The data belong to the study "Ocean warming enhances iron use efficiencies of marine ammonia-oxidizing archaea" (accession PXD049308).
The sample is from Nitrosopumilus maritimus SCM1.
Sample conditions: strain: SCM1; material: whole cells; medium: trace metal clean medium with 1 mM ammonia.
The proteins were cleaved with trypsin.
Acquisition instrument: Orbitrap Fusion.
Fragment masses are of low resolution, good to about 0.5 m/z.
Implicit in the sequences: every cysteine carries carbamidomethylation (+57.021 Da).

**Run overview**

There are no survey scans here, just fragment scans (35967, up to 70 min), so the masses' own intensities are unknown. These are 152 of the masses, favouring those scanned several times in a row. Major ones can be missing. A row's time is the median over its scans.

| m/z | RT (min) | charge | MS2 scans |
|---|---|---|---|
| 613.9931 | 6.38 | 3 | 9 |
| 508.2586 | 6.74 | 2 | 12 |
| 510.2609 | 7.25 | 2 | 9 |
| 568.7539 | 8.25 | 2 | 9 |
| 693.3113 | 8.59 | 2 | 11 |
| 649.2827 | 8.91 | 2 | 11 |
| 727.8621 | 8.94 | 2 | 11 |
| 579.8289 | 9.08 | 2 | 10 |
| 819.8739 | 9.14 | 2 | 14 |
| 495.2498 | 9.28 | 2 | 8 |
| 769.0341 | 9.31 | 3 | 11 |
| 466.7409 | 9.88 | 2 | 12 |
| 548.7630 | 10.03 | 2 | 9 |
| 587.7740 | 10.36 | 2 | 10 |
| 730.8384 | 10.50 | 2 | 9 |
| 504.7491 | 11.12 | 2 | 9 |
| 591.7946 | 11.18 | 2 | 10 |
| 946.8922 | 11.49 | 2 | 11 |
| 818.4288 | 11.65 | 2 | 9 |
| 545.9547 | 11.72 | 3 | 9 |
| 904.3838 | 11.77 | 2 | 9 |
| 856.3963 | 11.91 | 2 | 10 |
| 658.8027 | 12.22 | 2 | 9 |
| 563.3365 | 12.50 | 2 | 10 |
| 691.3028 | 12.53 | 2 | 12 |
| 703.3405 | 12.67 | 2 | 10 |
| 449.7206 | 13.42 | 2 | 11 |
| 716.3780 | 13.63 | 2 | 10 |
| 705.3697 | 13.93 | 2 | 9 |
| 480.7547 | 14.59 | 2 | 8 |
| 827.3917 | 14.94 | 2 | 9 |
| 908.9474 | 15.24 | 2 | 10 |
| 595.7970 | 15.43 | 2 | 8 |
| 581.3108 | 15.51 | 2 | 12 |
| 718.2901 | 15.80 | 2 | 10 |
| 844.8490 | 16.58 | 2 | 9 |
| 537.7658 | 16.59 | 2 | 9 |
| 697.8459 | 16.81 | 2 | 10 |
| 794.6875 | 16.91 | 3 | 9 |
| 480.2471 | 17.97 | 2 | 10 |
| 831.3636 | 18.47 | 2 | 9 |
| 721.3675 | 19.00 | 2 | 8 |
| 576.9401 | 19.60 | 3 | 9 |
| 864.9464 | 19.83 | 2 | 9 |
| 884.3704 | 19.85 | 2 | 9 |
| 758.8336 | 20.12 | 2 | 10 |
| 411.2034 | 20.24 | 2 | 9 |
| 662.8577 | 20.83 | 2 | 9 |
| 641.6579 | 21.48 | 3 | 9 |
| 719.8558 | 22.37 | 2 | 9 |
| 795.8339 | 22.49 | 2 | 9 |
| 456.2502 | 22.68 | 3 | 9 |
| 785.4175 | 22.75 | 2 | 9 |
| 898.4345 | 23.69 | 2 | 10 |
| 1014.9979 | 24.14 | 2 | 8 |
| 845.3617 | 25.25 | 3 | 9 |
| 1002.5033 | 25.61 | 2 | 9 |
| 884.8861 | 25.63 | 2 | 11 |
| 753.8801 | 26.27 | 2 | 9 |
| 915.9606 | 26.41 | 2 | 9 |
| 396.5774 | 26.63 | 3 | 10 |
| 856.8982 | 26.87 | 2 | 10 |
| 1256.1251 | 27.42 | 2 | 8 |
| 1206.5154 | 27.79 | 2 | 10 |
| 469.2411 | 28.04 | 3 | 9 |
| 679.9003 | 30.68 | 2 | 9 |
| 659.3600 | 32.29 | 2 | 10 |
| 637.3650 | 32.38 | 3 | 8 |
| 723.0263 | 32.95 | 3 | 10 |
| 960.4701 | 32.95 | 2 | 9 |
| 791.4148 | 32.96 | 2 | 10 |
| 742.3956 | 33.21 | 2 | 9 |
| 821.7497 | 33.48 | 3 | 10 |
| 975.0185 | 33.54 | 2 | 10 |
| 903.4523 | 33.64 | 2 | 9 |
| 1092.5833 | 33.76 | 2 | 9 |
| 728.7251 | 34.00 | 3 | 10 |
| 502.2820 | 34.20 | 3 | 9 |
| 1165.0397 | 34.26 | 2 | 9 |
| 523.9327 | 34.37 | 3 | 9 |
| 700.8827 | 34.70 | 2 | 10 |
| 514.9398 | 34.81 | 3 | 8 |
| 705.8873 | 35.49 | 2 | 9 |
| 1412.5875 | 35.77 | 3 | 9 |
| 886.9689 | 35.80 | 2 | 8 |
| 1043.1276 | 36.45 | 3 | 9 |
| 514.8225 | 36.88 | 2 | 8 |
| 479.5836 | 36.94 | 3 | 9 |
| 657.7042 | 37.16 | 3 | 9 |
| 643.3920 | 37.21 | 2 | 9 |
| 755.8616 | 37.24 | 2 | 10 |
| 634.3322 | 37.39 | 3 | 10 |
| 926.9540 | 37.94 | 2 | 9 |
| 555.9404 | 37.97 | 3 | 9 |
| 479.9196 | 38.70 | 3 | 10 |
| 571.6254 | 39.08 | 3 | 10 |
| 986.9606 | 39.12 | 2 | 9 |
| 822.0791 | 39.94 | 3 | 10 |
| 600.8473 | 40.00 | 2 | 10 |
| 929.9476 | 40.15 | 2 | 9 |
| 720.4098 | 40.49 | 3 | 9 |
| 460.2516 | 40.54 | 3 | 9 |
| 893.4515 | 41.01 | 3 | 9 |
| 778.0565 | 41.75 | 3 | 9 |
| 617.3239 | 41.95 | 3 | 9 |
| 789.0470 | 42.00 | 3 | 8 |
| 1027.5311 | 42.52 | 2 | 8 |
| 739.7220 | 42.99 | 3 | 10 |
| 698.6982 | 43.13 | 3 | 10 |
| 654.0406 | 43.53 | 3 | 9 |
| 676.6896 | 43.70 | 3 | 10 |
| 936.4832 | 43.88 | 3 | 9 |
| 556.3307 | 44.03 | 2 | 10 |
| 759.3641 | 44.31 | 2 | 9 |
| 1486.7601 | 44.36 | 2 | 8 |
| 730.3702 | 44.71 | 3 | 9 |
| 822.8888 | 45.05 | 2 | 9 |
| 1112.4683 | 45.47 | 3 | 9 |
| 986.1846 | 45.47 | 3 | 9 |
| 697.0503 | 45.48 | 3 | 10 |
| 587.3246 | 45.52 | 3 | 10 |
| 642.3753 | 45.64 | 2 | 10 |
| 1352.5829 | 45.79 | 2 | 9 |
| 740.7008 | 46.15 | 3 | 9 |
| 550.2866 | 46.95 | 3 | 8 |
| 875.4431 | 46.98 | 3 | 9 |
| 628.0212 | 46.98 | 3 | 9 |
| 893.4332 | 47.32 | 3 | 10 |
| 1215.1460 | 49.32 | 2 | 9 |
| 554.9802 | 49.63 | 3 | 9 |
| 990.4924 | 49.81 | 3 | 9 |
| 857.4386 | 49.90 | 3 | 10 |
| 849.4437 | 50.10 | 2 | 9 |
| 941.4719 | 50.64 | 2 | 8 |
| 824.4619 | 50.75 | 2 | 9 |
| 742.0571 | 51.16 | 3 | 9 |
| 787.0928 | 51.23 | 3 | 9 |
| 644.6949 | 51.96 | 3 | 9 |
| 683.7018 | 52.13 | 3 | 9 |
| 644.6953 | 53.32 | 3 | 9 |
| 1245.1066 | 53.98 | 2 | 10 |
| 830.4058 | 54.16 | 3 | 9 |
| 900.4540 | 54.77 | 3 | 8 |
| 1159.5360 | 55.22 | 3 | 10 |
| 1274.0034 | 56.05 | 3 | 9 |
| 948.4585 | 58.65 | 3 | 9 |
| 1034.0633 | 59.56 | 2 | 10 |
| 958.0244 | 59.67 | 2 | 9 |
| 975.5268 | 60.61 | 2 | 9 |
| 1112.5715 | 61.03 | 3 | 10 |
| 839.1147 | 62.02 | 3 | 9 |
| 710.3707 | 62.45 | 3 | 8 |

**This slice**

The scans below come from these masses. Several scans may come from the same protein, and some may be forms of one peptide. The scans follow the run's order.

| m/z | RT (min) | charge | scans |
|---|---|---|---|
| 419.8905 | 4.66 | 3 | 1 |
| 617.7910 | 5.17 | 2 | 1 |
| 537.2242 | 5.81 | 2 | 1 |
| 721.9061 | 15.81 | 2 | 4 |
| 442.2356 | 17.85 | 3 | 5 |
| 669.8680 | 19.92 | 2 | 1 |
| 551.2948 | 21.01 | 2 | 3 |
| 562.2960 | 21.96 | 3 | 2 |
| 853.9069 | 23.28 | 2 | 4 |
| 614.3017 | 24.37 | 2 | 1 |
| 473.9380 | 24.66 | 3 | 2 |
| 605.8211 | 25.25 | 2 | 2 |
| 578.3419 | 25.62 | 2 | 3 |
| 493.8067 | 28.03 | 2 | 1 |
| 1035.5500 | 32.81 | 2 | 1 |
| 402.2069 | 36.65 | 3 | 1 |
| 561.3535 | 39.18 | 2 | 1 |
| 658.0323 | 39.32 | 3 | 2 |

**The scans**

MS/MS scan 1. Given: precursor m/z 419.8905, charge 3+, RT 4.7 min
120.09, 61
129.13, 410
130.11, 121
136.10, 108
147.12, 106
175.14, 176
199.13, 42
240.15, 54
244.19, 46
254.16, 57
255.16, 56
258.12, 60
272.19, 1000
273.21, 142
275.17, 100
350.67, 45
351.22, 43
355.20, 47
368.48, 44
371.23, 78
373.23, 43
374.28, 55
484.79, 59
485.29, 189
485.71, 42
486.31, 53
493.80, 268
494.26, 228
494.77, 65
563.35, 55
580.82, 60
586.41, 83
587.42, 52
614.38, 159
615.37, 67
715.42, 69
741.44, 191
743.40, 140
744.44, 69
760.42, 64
Candidates:
1. RLSQEEKDPR (confident)
Protein: Probable translation initiation factor IF-2 (infB, A9A2Z7)
Peaks accounted for: [(175.14, "y1"), (272.19, "y2"), (258.12, "y4++"), (136.10, "b2++"), (485.29, "b4"), (614.38, "b5"), (743.40, "b6"), (493.80, "b8++"), (254.16, "y2-H2O"), (484.79, "b8-H2O++"), (129.13, "a1"), (615.37, "b5 isotope"), (744.44, "b6 isotope")]

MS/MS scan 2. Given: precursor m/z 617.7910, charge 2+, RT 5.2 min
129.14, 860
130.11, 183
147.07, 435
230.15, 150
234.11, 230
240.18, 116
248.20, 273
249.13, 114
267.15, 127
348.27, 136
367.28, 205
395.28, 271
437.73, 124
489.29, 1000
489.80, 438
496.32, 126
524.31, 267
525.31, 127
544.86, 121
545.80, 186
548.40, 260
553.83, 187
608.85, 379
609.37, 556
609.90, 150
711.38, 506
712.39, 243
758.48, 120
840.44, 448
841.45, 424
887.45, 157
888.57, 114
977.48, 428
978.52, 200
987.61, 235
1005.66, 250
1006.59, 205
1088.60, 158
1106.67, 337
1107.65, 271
Candidates:
1. GSIHEYAENSK (confident)
Protein: Abortive phage infection protein C-terminal domain-containing protein (Nmar_1444, A9A3S8)
Peaks accounted for: [(147.07, "y1"), (234.11, "y2"), (348.27, "y3"), (548.40, "y5"), (711.38, "y6"), (840.44, "y7"), (977.48, "y8"), (489.29, "y8++"), (545.80, "y9++"), (395.28, "b4"), (524.31, "b5"), (758.48, "b7"), (887.45, "b8"), (1088.60, "b10"), (544.86, "b10++"), (129.14, "y1-H2O"), (240.18, "b3-H2O"), (230.15, "a3"), (367.28, "a4"), (496.32, "a5"), (608.85, "parent-H2O++"), (525.31, "b5 isotope"), (712.39, "y6 isotope"), (888.57, "b8 isotope"), (978.52, "y8 isotope")]

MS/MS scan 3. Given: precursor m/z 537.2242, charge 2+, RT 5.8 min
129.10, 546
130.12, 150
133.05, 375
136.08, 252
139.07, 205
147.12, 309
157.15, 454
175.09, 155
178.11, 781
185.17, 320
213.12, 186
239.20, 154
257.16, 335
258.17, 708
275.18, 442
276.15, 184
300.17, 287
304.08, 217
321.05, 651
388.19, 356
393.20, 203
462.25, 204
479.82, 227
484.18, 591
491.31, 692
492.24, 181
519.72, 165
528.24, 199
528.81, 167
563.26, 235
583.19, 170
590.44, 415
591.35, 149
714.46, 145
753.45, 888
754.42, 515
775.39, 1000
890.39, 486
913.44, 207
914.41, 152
Candidates:
1. CCYVTDQK (confident)
Protein: Abortive phage infection protein C-terminal domain-containing protein (Nmar_1444, A9A3S8)
Peaks accounted for: [(147.12, "y1"), (275.18, "y2"), (491.31, "y4"), (590.44, "y5"), (753.45, "y6"), (913.44, "y7"), (321.05, "b2"), (484.18, "b3"), (583.19, "b4"), (129.10, "y1-H2O"), (257.16, "y2-H2O"), (304.08, "b2-NH3"), (133.05, "a1"), (528.24, "parent-H2O++"), (136.08, "imm. Y"), (492.24, "y4 isotope"), (591.35, "y5 isotope"), (754.42, "y6 isotope"), (914.41, "y7 isotope")]

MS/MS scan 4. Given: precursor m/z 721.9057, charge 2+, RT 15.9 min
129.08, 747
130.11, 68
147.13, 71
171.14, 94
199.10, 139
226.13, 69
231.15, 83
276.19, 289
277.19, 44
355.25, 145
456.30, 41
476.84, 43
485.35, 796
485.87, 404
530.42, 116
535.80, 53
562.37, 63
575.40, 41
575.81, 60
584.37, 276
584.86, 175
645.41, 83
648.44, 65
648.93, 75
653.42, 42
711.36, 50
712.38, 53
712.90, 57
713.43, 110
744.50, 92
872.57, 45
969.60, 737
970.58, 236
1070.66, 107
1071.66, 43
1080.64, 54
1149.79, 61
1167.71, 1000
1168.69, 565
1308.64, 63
Candidates:
1. FKPTPQVDAAAGLK (confident)
Protein: Probable translation initiation factor IF-2 (infB, A9A2Z7)
Peaks accounted for: [(147.13, "y1"), (530.42, "y6"), (645.41, "y7"), (744.50, "y8"), (872.57, "y9"), (969.60, "y10"), (485.35, "y10++"), (1070.66, "y11"), (535.80, "y11++"), (1167.71, "y12"), (584.37, "y12++"), (648.44, "y13++"), (276.19, "b2"), (129.08, "y1-H2O"), (1149.79, "y12-H2O"), (575.40, "y12-H2O++"), (355.25, "b3-H2O"), (456.30, "b4-H2O"), (712.90, "parent-H2O++"), (970.58, "y10 isotope"), (1071.66, "y11 isotope"), (1168.69, "y12 isotope")]

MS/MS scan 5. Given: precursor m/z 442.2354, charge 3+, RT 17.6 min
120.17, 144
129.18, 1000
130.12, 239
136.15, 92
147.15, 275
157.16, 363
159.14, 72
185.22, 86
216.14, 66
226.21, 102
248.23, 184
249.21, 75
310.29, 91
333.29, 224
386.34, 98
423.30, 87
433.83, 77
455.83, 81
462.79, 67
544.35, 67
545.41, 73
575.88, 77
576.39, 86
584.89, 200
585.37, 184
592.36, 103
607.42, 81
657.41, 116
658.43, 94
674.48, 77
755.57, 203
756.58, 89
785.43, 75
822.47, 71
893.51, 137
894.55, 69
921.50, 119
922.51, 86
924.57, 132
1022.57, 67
Candidates:
1. GVEEFRPYVTK (confident)
Protein: Large ribosomal subunit protein uL14 (rpl14, A9A5I5)
Peaks accounted for: [(147.15, "y1"), (248.23, "y2"), (607.42, "y5"), (455.83, "y7++"), (584.89, "y9++"), (423.30, "y10+++"), (157.16, "b2"), (893.51, "y7-NH3"), (1022.57, "y8-NH3"), (575.88, "y9-H2O++"), (544.35, "b5-H2O"), (129.18, "a2 or y1-H2O"), (120.17, "imm. F"), (136.15, "imm. Y"), (894.55, "y7-NH3 isotope")]

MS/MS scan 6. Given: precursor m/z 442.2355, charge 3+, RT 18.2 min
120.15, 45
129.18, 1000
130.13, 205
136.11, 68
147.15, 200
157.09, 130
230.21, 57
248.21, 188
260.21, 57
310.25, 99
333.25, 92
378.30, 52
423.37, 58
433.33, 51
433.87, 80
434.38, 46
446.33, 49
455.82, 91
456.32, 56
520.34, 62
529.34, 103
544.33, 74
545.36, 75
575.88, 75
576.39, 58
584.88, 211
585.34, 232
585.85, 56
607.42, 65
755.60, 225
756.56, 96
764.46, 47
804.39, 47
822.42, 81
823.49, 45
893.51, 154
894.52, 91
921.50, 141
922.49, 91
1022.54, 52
Same precursor as scan 5. Recurring here: that scan's b2, y1, y2, y5, y7++, y9++ and y10+++.
Candidates:
1. GVEEFRPYVTK (confident)
Protein: Large ribosomal subunit protein uL14 (rpl14, A9A5I5)
Peaks accounted for: [(147.15, "y1"), (248.21, "y2"), (607.42, "y5"), (455.82, "y7++"), (520.34, "y8++"), (584.88, "y9++"), (423.37, "y10+++"), (157.09, "b2"), (230.21, "y2-H2O"), (893.51, "y7-NH3"), (1022.54, "y8-NH3"), (575.88, "y9-H2O++"), (544.33, "b5-H2O"), (129.18, "a2 or y1-H2O"), (120.15, "imm. F"), (136.11, "imm. Y"), (894.52, "y7-NH3 isotope")]

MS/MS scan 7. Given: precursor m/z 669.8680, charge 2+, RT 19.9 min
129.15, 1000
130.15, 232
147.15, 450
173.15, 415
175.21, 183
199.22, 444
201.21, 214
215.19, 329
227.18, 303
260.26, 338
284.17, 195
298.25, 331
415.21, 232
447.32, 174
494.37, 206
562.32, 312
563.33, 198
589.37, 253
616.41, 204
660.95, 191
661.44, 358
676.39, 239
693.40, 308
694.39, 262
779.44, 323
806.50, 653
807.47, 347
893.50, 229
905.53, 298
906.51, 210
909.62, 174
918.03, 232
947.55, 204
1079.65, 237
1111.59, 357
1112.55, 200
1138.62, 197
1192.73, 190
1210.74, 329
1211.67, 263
Candidates:
1. KSETSFISQAIK (confident)
Protein: Probable translation initiation factor IF-2 (infB, A9A2Z7)
Peaks accounted for: [(147.15, "y1"), (260.26, "y2"), (806.50, "y7"), (893.50, "y8"), (447.32, "y8++"), (562.32, "y10++"), (1210.74, "y11"), (1079.65, "b10"), (1192.73, "b11"), (129.15, "y1-H2O"), (199.22, "b2-NH3"), (660.95, "parent-H2O++"), (807.47, "y7 isotope"), (1211.67, "y11 isotope")]

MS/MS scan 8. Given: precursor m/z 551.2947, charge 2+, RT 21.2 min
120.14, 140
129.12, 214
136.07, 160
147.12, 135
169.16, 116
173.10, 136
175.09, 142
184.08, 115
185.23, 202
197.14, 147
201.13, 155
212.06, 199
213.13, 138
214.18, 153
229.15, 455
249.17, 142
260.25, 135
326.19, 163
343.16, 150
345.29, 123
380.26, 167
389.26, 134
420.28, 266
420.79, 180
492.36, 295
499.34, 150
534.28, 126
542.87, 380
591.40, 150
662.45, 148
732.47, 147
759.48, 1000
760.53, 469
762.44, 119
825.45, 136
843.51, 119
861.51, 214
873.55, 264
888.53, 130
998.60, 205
Candidates:
1. NNNPAVFGIR (confident)
Protein: Probable translation initiation factor IF-2 (infB, A9A2Z7)
Peaks accounted for: [(175.09, "y1"), (345.29, "y3"), (492.36, "y4"), (591.40, "y5"), (662.45, "y6"), (759.48, "y7"), (380.26, "y7++"), (873.55, "y8"), (229.15, "b2"), (343.16, "b3"), (212.06, "b2-NH3"), (326.19, "b3-NH3"), (201.13, "a2"), (120.14, "imm. F"), (760.53, "y7 isotope")]

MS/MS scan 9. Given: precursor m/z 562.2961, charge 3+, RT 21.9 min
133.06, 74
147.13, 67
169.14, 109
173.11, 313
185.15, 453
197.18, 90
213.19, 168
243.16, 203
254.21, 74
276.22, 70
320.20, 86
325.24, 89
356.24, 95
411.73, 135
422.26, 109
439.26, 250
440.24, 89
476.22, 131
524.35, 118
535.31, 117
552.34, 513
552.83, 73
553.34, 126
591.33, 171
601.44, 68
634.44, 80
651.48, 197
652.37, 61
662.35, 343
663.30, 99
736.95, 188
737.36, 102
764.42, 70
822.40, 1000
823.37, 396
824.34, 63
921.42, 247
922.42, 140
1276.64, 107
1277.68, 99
Candidates:
1. VIPVGANIVCADNSGAK (confident)
Protein: Large ribosomal subunit protein uL14 (rpl14, A9A5I5)
Peaks accounted for: [(147.13, "y1"), (476.22, "y5"), (591.33, "y6"), (662.35, "y7"), (822.40, "y8"), (411.73, "y8++"), (921.42, "y9"), (1276.64, "y13"), (736.95, "y15++"), (213.19, "b2"), (651.48, "b7"), (764.42, "b8"), (601.44, "y12-H2O++"), (634.44, "b7-NH3"), (185.15, "a2"), (652.37, "b7 isotope"), (663.30, "y7 isotope"), (823.37, "y8 isotope"), (922.42, "y9 isotope"), (1277.68, "y13 isotope")]

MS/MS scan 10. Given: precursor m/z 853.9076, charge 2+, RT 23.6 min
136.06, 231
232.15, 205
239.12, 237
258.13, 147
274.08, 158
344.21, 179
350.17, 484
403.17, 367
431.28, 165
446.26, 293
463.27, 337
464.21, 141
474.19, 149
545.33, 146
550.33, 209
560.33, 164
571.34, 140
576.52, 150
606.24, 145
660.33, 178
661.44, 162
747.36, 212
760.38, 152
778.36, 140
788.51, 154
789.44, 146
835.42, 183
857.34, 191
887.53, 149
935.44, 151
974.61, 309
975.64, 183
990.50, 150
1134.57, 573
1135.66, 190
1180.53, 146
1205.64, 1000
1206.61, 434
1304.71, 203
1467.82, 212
Candidates:
1. TGDEVACSVQDVTIGR (confident)
Protein: Probable translation initiation factor IF-2 (infB, A9A2Z7)
Peaks accounted for: [(232.15, "y2"), (446.26, "y4"), (545.33, "y5"), (660.33, "y6"), (788.51, "y7"), (887.53, "y8"), (974.61, "y9"), (1134.57, "y10"), (1205.64, "y11"), (1304.71, "y12"), (274.08, "b3"), (403.17, "b4"), (474.19, "a5"), (975.64, "y9 isotope"), (1135.66, "y10 isotope"), (1206.61, "y11 isotope")]

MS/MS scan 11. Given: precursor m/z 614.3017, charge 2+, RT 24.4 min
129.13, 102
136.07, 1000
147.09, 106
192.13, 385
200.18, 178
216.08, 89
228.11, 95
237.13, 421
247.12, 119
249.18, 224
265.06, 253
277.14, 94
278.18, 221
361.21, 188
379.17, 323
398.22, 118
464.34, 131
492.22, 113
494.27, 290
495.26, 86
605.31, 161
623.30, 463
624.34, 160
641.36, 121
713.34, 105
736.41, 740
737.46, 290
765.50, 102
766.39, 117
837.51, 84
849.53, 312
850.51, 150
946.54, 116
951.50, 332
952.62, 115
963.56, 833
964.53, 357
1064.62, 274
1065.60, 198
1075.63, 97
Candidates:
1. YTNLIESEMK (confident)
Protein: Probable translation initiation factor IF-2 (infB, A9A2Z7)
Peaks accounted for: [(147.09, "y1"), (278.18, "y2"), (494.27, "y4"), (623.30, "y5"), (736.41, "y6"), (849.53, "y7"), (963.56, "y8"), (1064.62, "y9"), (265.06, "b2"), (379.17, "b3"), (492.22, "b4"), (129.13, "y1-H2O"), (946.54, "y8-NH3"), (247.12, "b2-H2O"), (361.21, "b3-H2O"), (237.13, "a2"), (464.34, "a4"), (495.26, "y4 isotope"), (624.34, "y5 isotope"), (737.46, "y6 isotope"), (850.51, "y7 isotope"), (964.53, "y8 isotope"), (1065.60, "y9 isotope")]

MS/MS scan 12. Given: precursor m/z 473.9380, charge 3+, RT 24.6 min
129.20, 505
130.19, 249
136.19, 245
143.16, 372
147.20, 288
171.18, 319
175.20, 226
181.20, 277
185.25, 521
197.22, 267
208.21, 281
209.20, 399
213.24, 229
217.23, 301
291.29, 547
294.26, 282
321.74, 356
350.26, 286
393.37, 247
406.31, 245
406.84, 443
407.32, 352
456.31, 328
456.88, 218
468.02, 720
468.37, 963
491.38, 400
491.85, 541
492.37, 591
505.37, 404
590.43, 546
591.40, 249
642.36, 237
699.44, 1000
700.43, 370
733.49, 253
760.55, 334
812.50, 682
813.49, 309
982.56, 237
Candidates:
1. QPIVAVLGHVDSGK (confident)
Protein: Probable translation initiation factor IF-2 (infB, A9A2Z7)
Peaks accounted for: [(147.20, "y1"), (291.29, "y3"), (406.31, "y4"), (505.37, "y5"), (642.36, "y6"), (321.74, "y6++"), (699.44, "y7"), (350.26, "y7++"), (812.50, "y8"), (406.84, "y8++"), (456.31, "y9++"), (982.56, "y10"), (491.85, "y10++"), (129.20, "y1-H2O"), (208.21, "b2-H2O"), (209.20, "b2-NH3"), (590.43, "b6-H2O"), (468.37, "parent-H2O+++"), (700.43, "y7 isotope"), (813.49, "y8 isotope")]

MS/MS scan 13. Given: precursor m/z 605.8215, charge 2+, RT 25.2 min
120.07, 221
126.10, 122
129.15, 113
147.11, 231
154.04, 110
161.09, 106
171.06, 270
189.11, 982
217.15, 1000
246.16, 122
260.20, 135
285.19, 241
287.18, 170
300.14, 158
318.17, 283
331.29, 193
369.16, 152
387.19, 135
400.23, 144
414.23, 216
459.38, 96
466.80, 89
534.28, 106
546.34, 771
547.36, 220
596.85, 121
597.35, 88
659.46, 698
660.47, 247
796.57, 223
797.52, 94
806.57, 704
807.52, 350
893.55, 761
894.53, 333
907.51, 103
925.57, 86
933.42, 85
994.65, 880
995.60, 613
Compared with scan 7, this peptide measures about 128.09 Da lighter. The peaks in common include scan 7's y1, y2, y7 and y8.
Candidates:
1. SETSFISQAIK (confident)
Protein: Probable translation initiation factor IF-2 (infB, A9A2Z7)
Peaks accounted for: [(147.11, "y1"), (260.20, "y2"), (331.29, "y3"), (459.38, "y4"), (546.34, "y5"), (659.46, "y6"), (806.57, "y7"), (893.55, "y8"), (994.65, "y9"), (217.15, "b2"), (318.17, "b3"), (129.15, "y1-H2O"), (300.14, "b3-H2O"), (387.19, "b4-H2O"), (534.28, "b5-H2O"), (933.42, "b9-H2O"), (189.11, "a2"), (596.85, "parent-H2O++"), (120.07, "imm. F"), (547.36, "y5 isotope"), (660.47, "y6 isotope"), (807.52, "y7 isotope"), (894.53, "y8 isotope"), (995.60, "y9 isotope")]

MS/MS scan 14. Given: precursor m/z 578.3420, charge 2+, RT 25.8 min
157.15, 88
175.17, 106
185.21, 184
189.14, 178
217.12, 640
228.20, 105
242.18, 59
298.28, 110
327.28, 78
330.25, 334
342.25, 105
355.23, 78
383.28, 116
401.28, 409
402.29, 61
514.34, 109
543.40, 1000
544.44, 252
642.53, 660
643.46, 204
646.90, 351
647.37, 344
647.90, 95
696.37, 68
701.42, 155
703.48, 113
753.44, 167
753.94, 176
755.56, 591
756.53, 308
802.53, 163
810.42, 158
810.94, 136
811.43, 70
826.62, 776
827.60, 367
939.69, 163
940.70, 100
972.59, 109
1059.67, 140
Candidates:
1. SEIAIVPISAR (confident)
Protein: Probable translation initiation factor IF-2 (infB, A9A2Z7)
Peaks accounted for: [(175.17, "y1"), (543.40, "y5"), (642.53, "y6"), (755.56, "y7"), (826.62, "y8"), (939.69, "y9"), (217.12, "b2"), (330.25, "b3"), (401.28, "b4"), (514.34, "b5"), (157.15, "y1-H2O"), (228.20, "y2-H2O"), (383.28, "b4-H2O"), (189.14, "a2"), (402.29, "b4 isotope"), (544.44, "y5 isotope"), (643.46, "y6 isotope"), (756.53, "y7 isotope"), (827.60, "y8 isotope"), (940.70, "y9 isotope")]

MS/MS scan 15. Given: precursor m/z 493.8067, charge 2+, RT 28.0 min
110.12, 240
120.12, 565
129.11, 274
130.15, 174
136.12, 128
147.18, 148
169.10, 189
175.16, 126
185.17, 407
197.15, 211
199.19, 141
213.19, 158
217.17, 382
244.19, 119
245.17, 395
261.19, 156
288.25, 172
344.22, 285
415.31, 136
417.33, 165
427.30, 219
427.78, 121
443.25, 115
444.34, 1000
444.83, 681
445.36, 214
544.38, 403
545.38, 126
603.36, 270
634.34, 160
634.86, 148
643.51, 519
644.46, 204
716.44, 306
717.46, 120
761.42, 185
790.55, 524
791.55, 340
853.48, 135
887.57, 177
Candidates:
1. VPFVVALNK (confident)
Protein: Probable translation initiation factor IF-2 (infB, A9A2Z7)
Peaks accounted for: [(147.18, "y1"), (261.19, "y2"), (445.36, "y4"), (544.38, "y5"), (643.51, "y6"), (790.55, "y7"), (887.57, "y8"), (444.34, "y8++"), (197.15, "b2"), (344.22, "b3"), (443.25, "b4"), (129.11, "y1-H2O"), (244.19, "y2-NH3"), (427.30, "y4-H2O"), (169.10, "a2"), (415.31, "a4"), (120.12, "imm. F"), (545.38, "y5 isotope"), (644.46, "y6 isotope"), (791.55, "y7 isotope")]

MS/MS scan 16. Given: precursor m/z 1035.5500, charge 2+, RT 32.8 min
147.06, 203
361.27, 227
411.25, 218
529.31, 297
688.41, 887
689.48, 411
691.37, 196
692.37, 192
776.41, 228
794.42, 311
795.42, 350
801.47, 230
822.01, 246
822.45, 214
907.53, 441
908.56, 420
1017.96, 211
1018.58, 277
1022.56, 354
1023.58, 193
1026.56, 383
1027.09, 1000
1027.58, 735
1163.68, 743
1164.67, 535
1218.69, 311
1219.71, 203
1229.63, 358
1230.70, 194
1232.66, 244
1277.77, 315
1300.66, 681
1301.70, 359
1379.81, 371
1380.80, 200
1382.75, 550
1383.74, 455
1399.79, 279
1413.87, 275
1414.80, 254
Candidates:
1. EAGGITQHIGASFLPTETIK (probable)
Protein: Probable translation initiation factor IF-2 (infB, A9A2Z7)
Peaks accounted for: [(147.06, "y1"), (361.27, "y3"), (688.41, "y6"), (801.47, "y7"), (1163.68, "y11"), (1413.87, "y13"), (822.01, "y15++"), (529.31, "b6"), (794.42, "b8"), (907.53, "b9"), (1382.75, "b14"), (411.25, "b5-NH3"), (776.41, "b8-H2O"), (1018.58, "b11-NH3 or y9-NH3"), (1026.56, "parent-H2O++"), (689.48, "y6 isotope"), (1164.67, "y11 isotope"), (1383.74, "b14 isotope"), (1414.80, "y13 isotope")]

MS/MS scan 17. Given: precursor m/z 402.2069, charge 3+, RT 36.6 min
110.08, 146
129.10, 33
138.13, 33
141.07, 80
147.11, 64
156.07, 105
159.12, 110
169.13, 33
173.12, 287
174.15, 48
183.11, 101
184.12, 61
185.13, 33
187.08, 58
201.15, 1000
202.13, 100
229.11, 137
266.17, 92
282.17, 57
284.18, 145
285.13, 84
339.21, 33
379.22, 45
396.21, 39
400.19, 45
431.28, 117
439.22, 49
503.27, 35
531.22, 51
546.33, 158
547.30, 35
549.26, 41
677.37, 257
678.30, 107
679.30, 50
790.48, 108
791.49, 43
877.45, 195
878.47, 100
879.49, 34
Candidates:
1. DLVSLMDFHK (confident)
Protein: Abortive phage infection protein C-terminal domain-containing protein (Nmar_1444, A9A3S8)
Peaks accounted for: [(147.11, "y1"), (284.18, "y2"), (431.28, "y3"), (546.33, "y4"), (677.37, "y5"), (339.21, "y5++"), (790.48, "y6"), (877.45, "y7"), (439.22, "y7++"), (229.11, "b2"), (129.10, "y1-H2O"), (266.17, "y2-H2O"), (201.15, "a2"), (110.08, "imm. H"), (547.30, "y4 isotope"), (678.30, "y5 isotope"), (791.49, "y6 isotope"), (878.47, "y7 isotope")]

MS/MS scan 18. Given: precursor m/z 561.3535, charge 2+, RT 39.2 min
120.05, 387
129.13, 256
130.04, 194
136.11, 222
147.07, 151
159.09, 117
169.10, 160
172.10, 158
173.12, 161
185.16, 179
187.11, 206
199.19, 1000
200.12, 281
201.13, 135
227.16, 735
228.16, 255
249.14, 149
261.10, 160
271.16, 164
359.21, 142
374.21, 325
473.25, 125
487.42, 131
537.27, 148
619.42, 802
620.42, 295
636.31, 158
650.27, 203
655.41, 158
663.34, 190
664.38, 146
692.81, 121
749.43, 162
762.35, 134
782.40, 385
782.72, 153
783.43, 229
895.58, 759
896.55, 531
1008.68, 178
Candidates:
1. ILLYPYLVK (confident)
Protein: Abortive phage infection protein C-terminal domain-containing protein (Nmar_1444, A9A3S8)
Peaks accounted for: [(147.07, "y1"), (359.21, "y3"), (619.42, "y5"), (782.40, "y6"), (895.58, "y7"), (1008.68, "y8"), (227.16, "b2"), (129.13, "y1-H2O"), (199.19, "a2"), (136.11, "imm. Y"), (620.42, "y5 isotope"), (896.55, "y7 isotope")]

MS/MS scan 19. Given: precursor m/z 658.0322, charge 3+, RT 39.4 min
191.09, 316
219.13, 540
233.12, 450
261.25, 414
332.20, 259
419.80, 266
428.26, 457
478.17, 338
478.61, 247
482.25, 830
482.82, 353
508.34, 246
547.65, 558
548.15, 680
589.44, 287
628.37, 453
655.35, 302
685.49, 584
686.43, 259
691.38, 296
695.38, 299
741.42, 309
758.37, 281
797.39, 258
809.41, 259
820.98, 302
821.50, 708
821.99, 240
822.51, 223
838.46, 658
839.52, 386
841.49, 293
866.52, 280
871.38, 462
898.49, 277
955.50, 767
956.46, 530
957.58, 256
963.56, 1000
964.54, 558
Candidates:
1. IASPELEGVLPGSTLYVAR (probable)
Protein: Probable translation initiation factor IF-2 (infB, A9A2Z7)
Peaks accounted for: [(508.34, "y4"), (809.41, "y7"), (866.52, "y8"), (963.56, "y9"), (482.25, "y9++"), (797.39, "b8"), (964.54, "y9 isotope")]

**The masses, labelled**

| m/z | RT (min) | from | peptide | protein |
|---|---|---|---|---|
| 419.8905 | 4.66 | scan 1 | RLSQEEKDPR | infB |
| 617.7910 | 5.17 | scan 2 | GSIHEYAENSK | Abortive phage infection protein C-terminal domain-containing protein (A9A3S8) |
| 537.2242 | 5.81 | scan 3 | CCYVTDQK | Abortive phage infection protein C-terminal domain-containing protein (A9A3S8) |
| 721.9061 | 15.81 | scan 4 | FKPTPQVDAAAGLK | infB |
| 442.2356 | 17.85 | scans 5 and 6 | GVEEFRPYVTK | rpl14 |
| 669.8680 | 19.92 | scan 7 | KSETSFISQAIK | infB |
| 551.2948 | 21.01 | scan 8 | NNNPAVFGIR | infB |
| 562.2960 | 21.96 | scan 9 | VIPVGANIVCADNSGAK | rpl14 |
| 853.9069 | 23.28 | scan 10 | TGDEVACSVQDVTIGR | infB |
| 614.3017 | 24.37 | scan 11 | YTNLIESEMK | infB |
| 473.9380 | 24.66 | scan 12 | QPIVAVLGHVDSGK | infB |
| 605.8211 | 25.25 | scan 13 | SETSFISQAIK | infB |
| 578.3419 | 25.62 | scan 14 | SEIAIVPISAR | infB |
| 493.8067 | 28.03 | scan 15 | VPFVVALNK | infB |
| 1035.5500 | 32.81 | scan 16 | EAGGITQHIGASFLPTETIK | infB |
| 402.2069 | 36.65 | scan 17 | DLVSLMDFHK | Abortive phage infection protein C-terminal domain-containing protein (A9A3S8) |
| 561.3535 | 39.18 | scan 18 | ILLYPYLVK | Abortive phage infection protein C-terminal domain-containing protein (A9A3S8) |
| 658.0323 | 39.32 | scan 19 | IASPELEGVLPGSTLYVAR | infB |

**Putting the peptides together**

- Scans 1, 4, 7, 8, 10, 11, 12, 13, 14, 15, 16 and 19: 12 peptides of Probable translation initiation factor IF-2 (infB, A9A2Z7). These scans cover residues 5-18, 34-53, 124-132, 141-152, 191-201, 224-233, 296-328, 336-345, 479-488 and 526-541 of its 593 residues.
- Scans 2, 3, 17 and 18: 4 peptides of Abortive phage infection protein C-terminal domain-containing protein (Nmar_1444, A9A3S8). These scans cover residues 37-47, 152-159, 339-348 and 445-453 of its 583 residues.
- Scans 5, 6 and 9: 2 peptides of Large ribosomal subunit protein uL14 (rpl14, A9A5I5). These scans cover residues 8-35 of its 140 residues.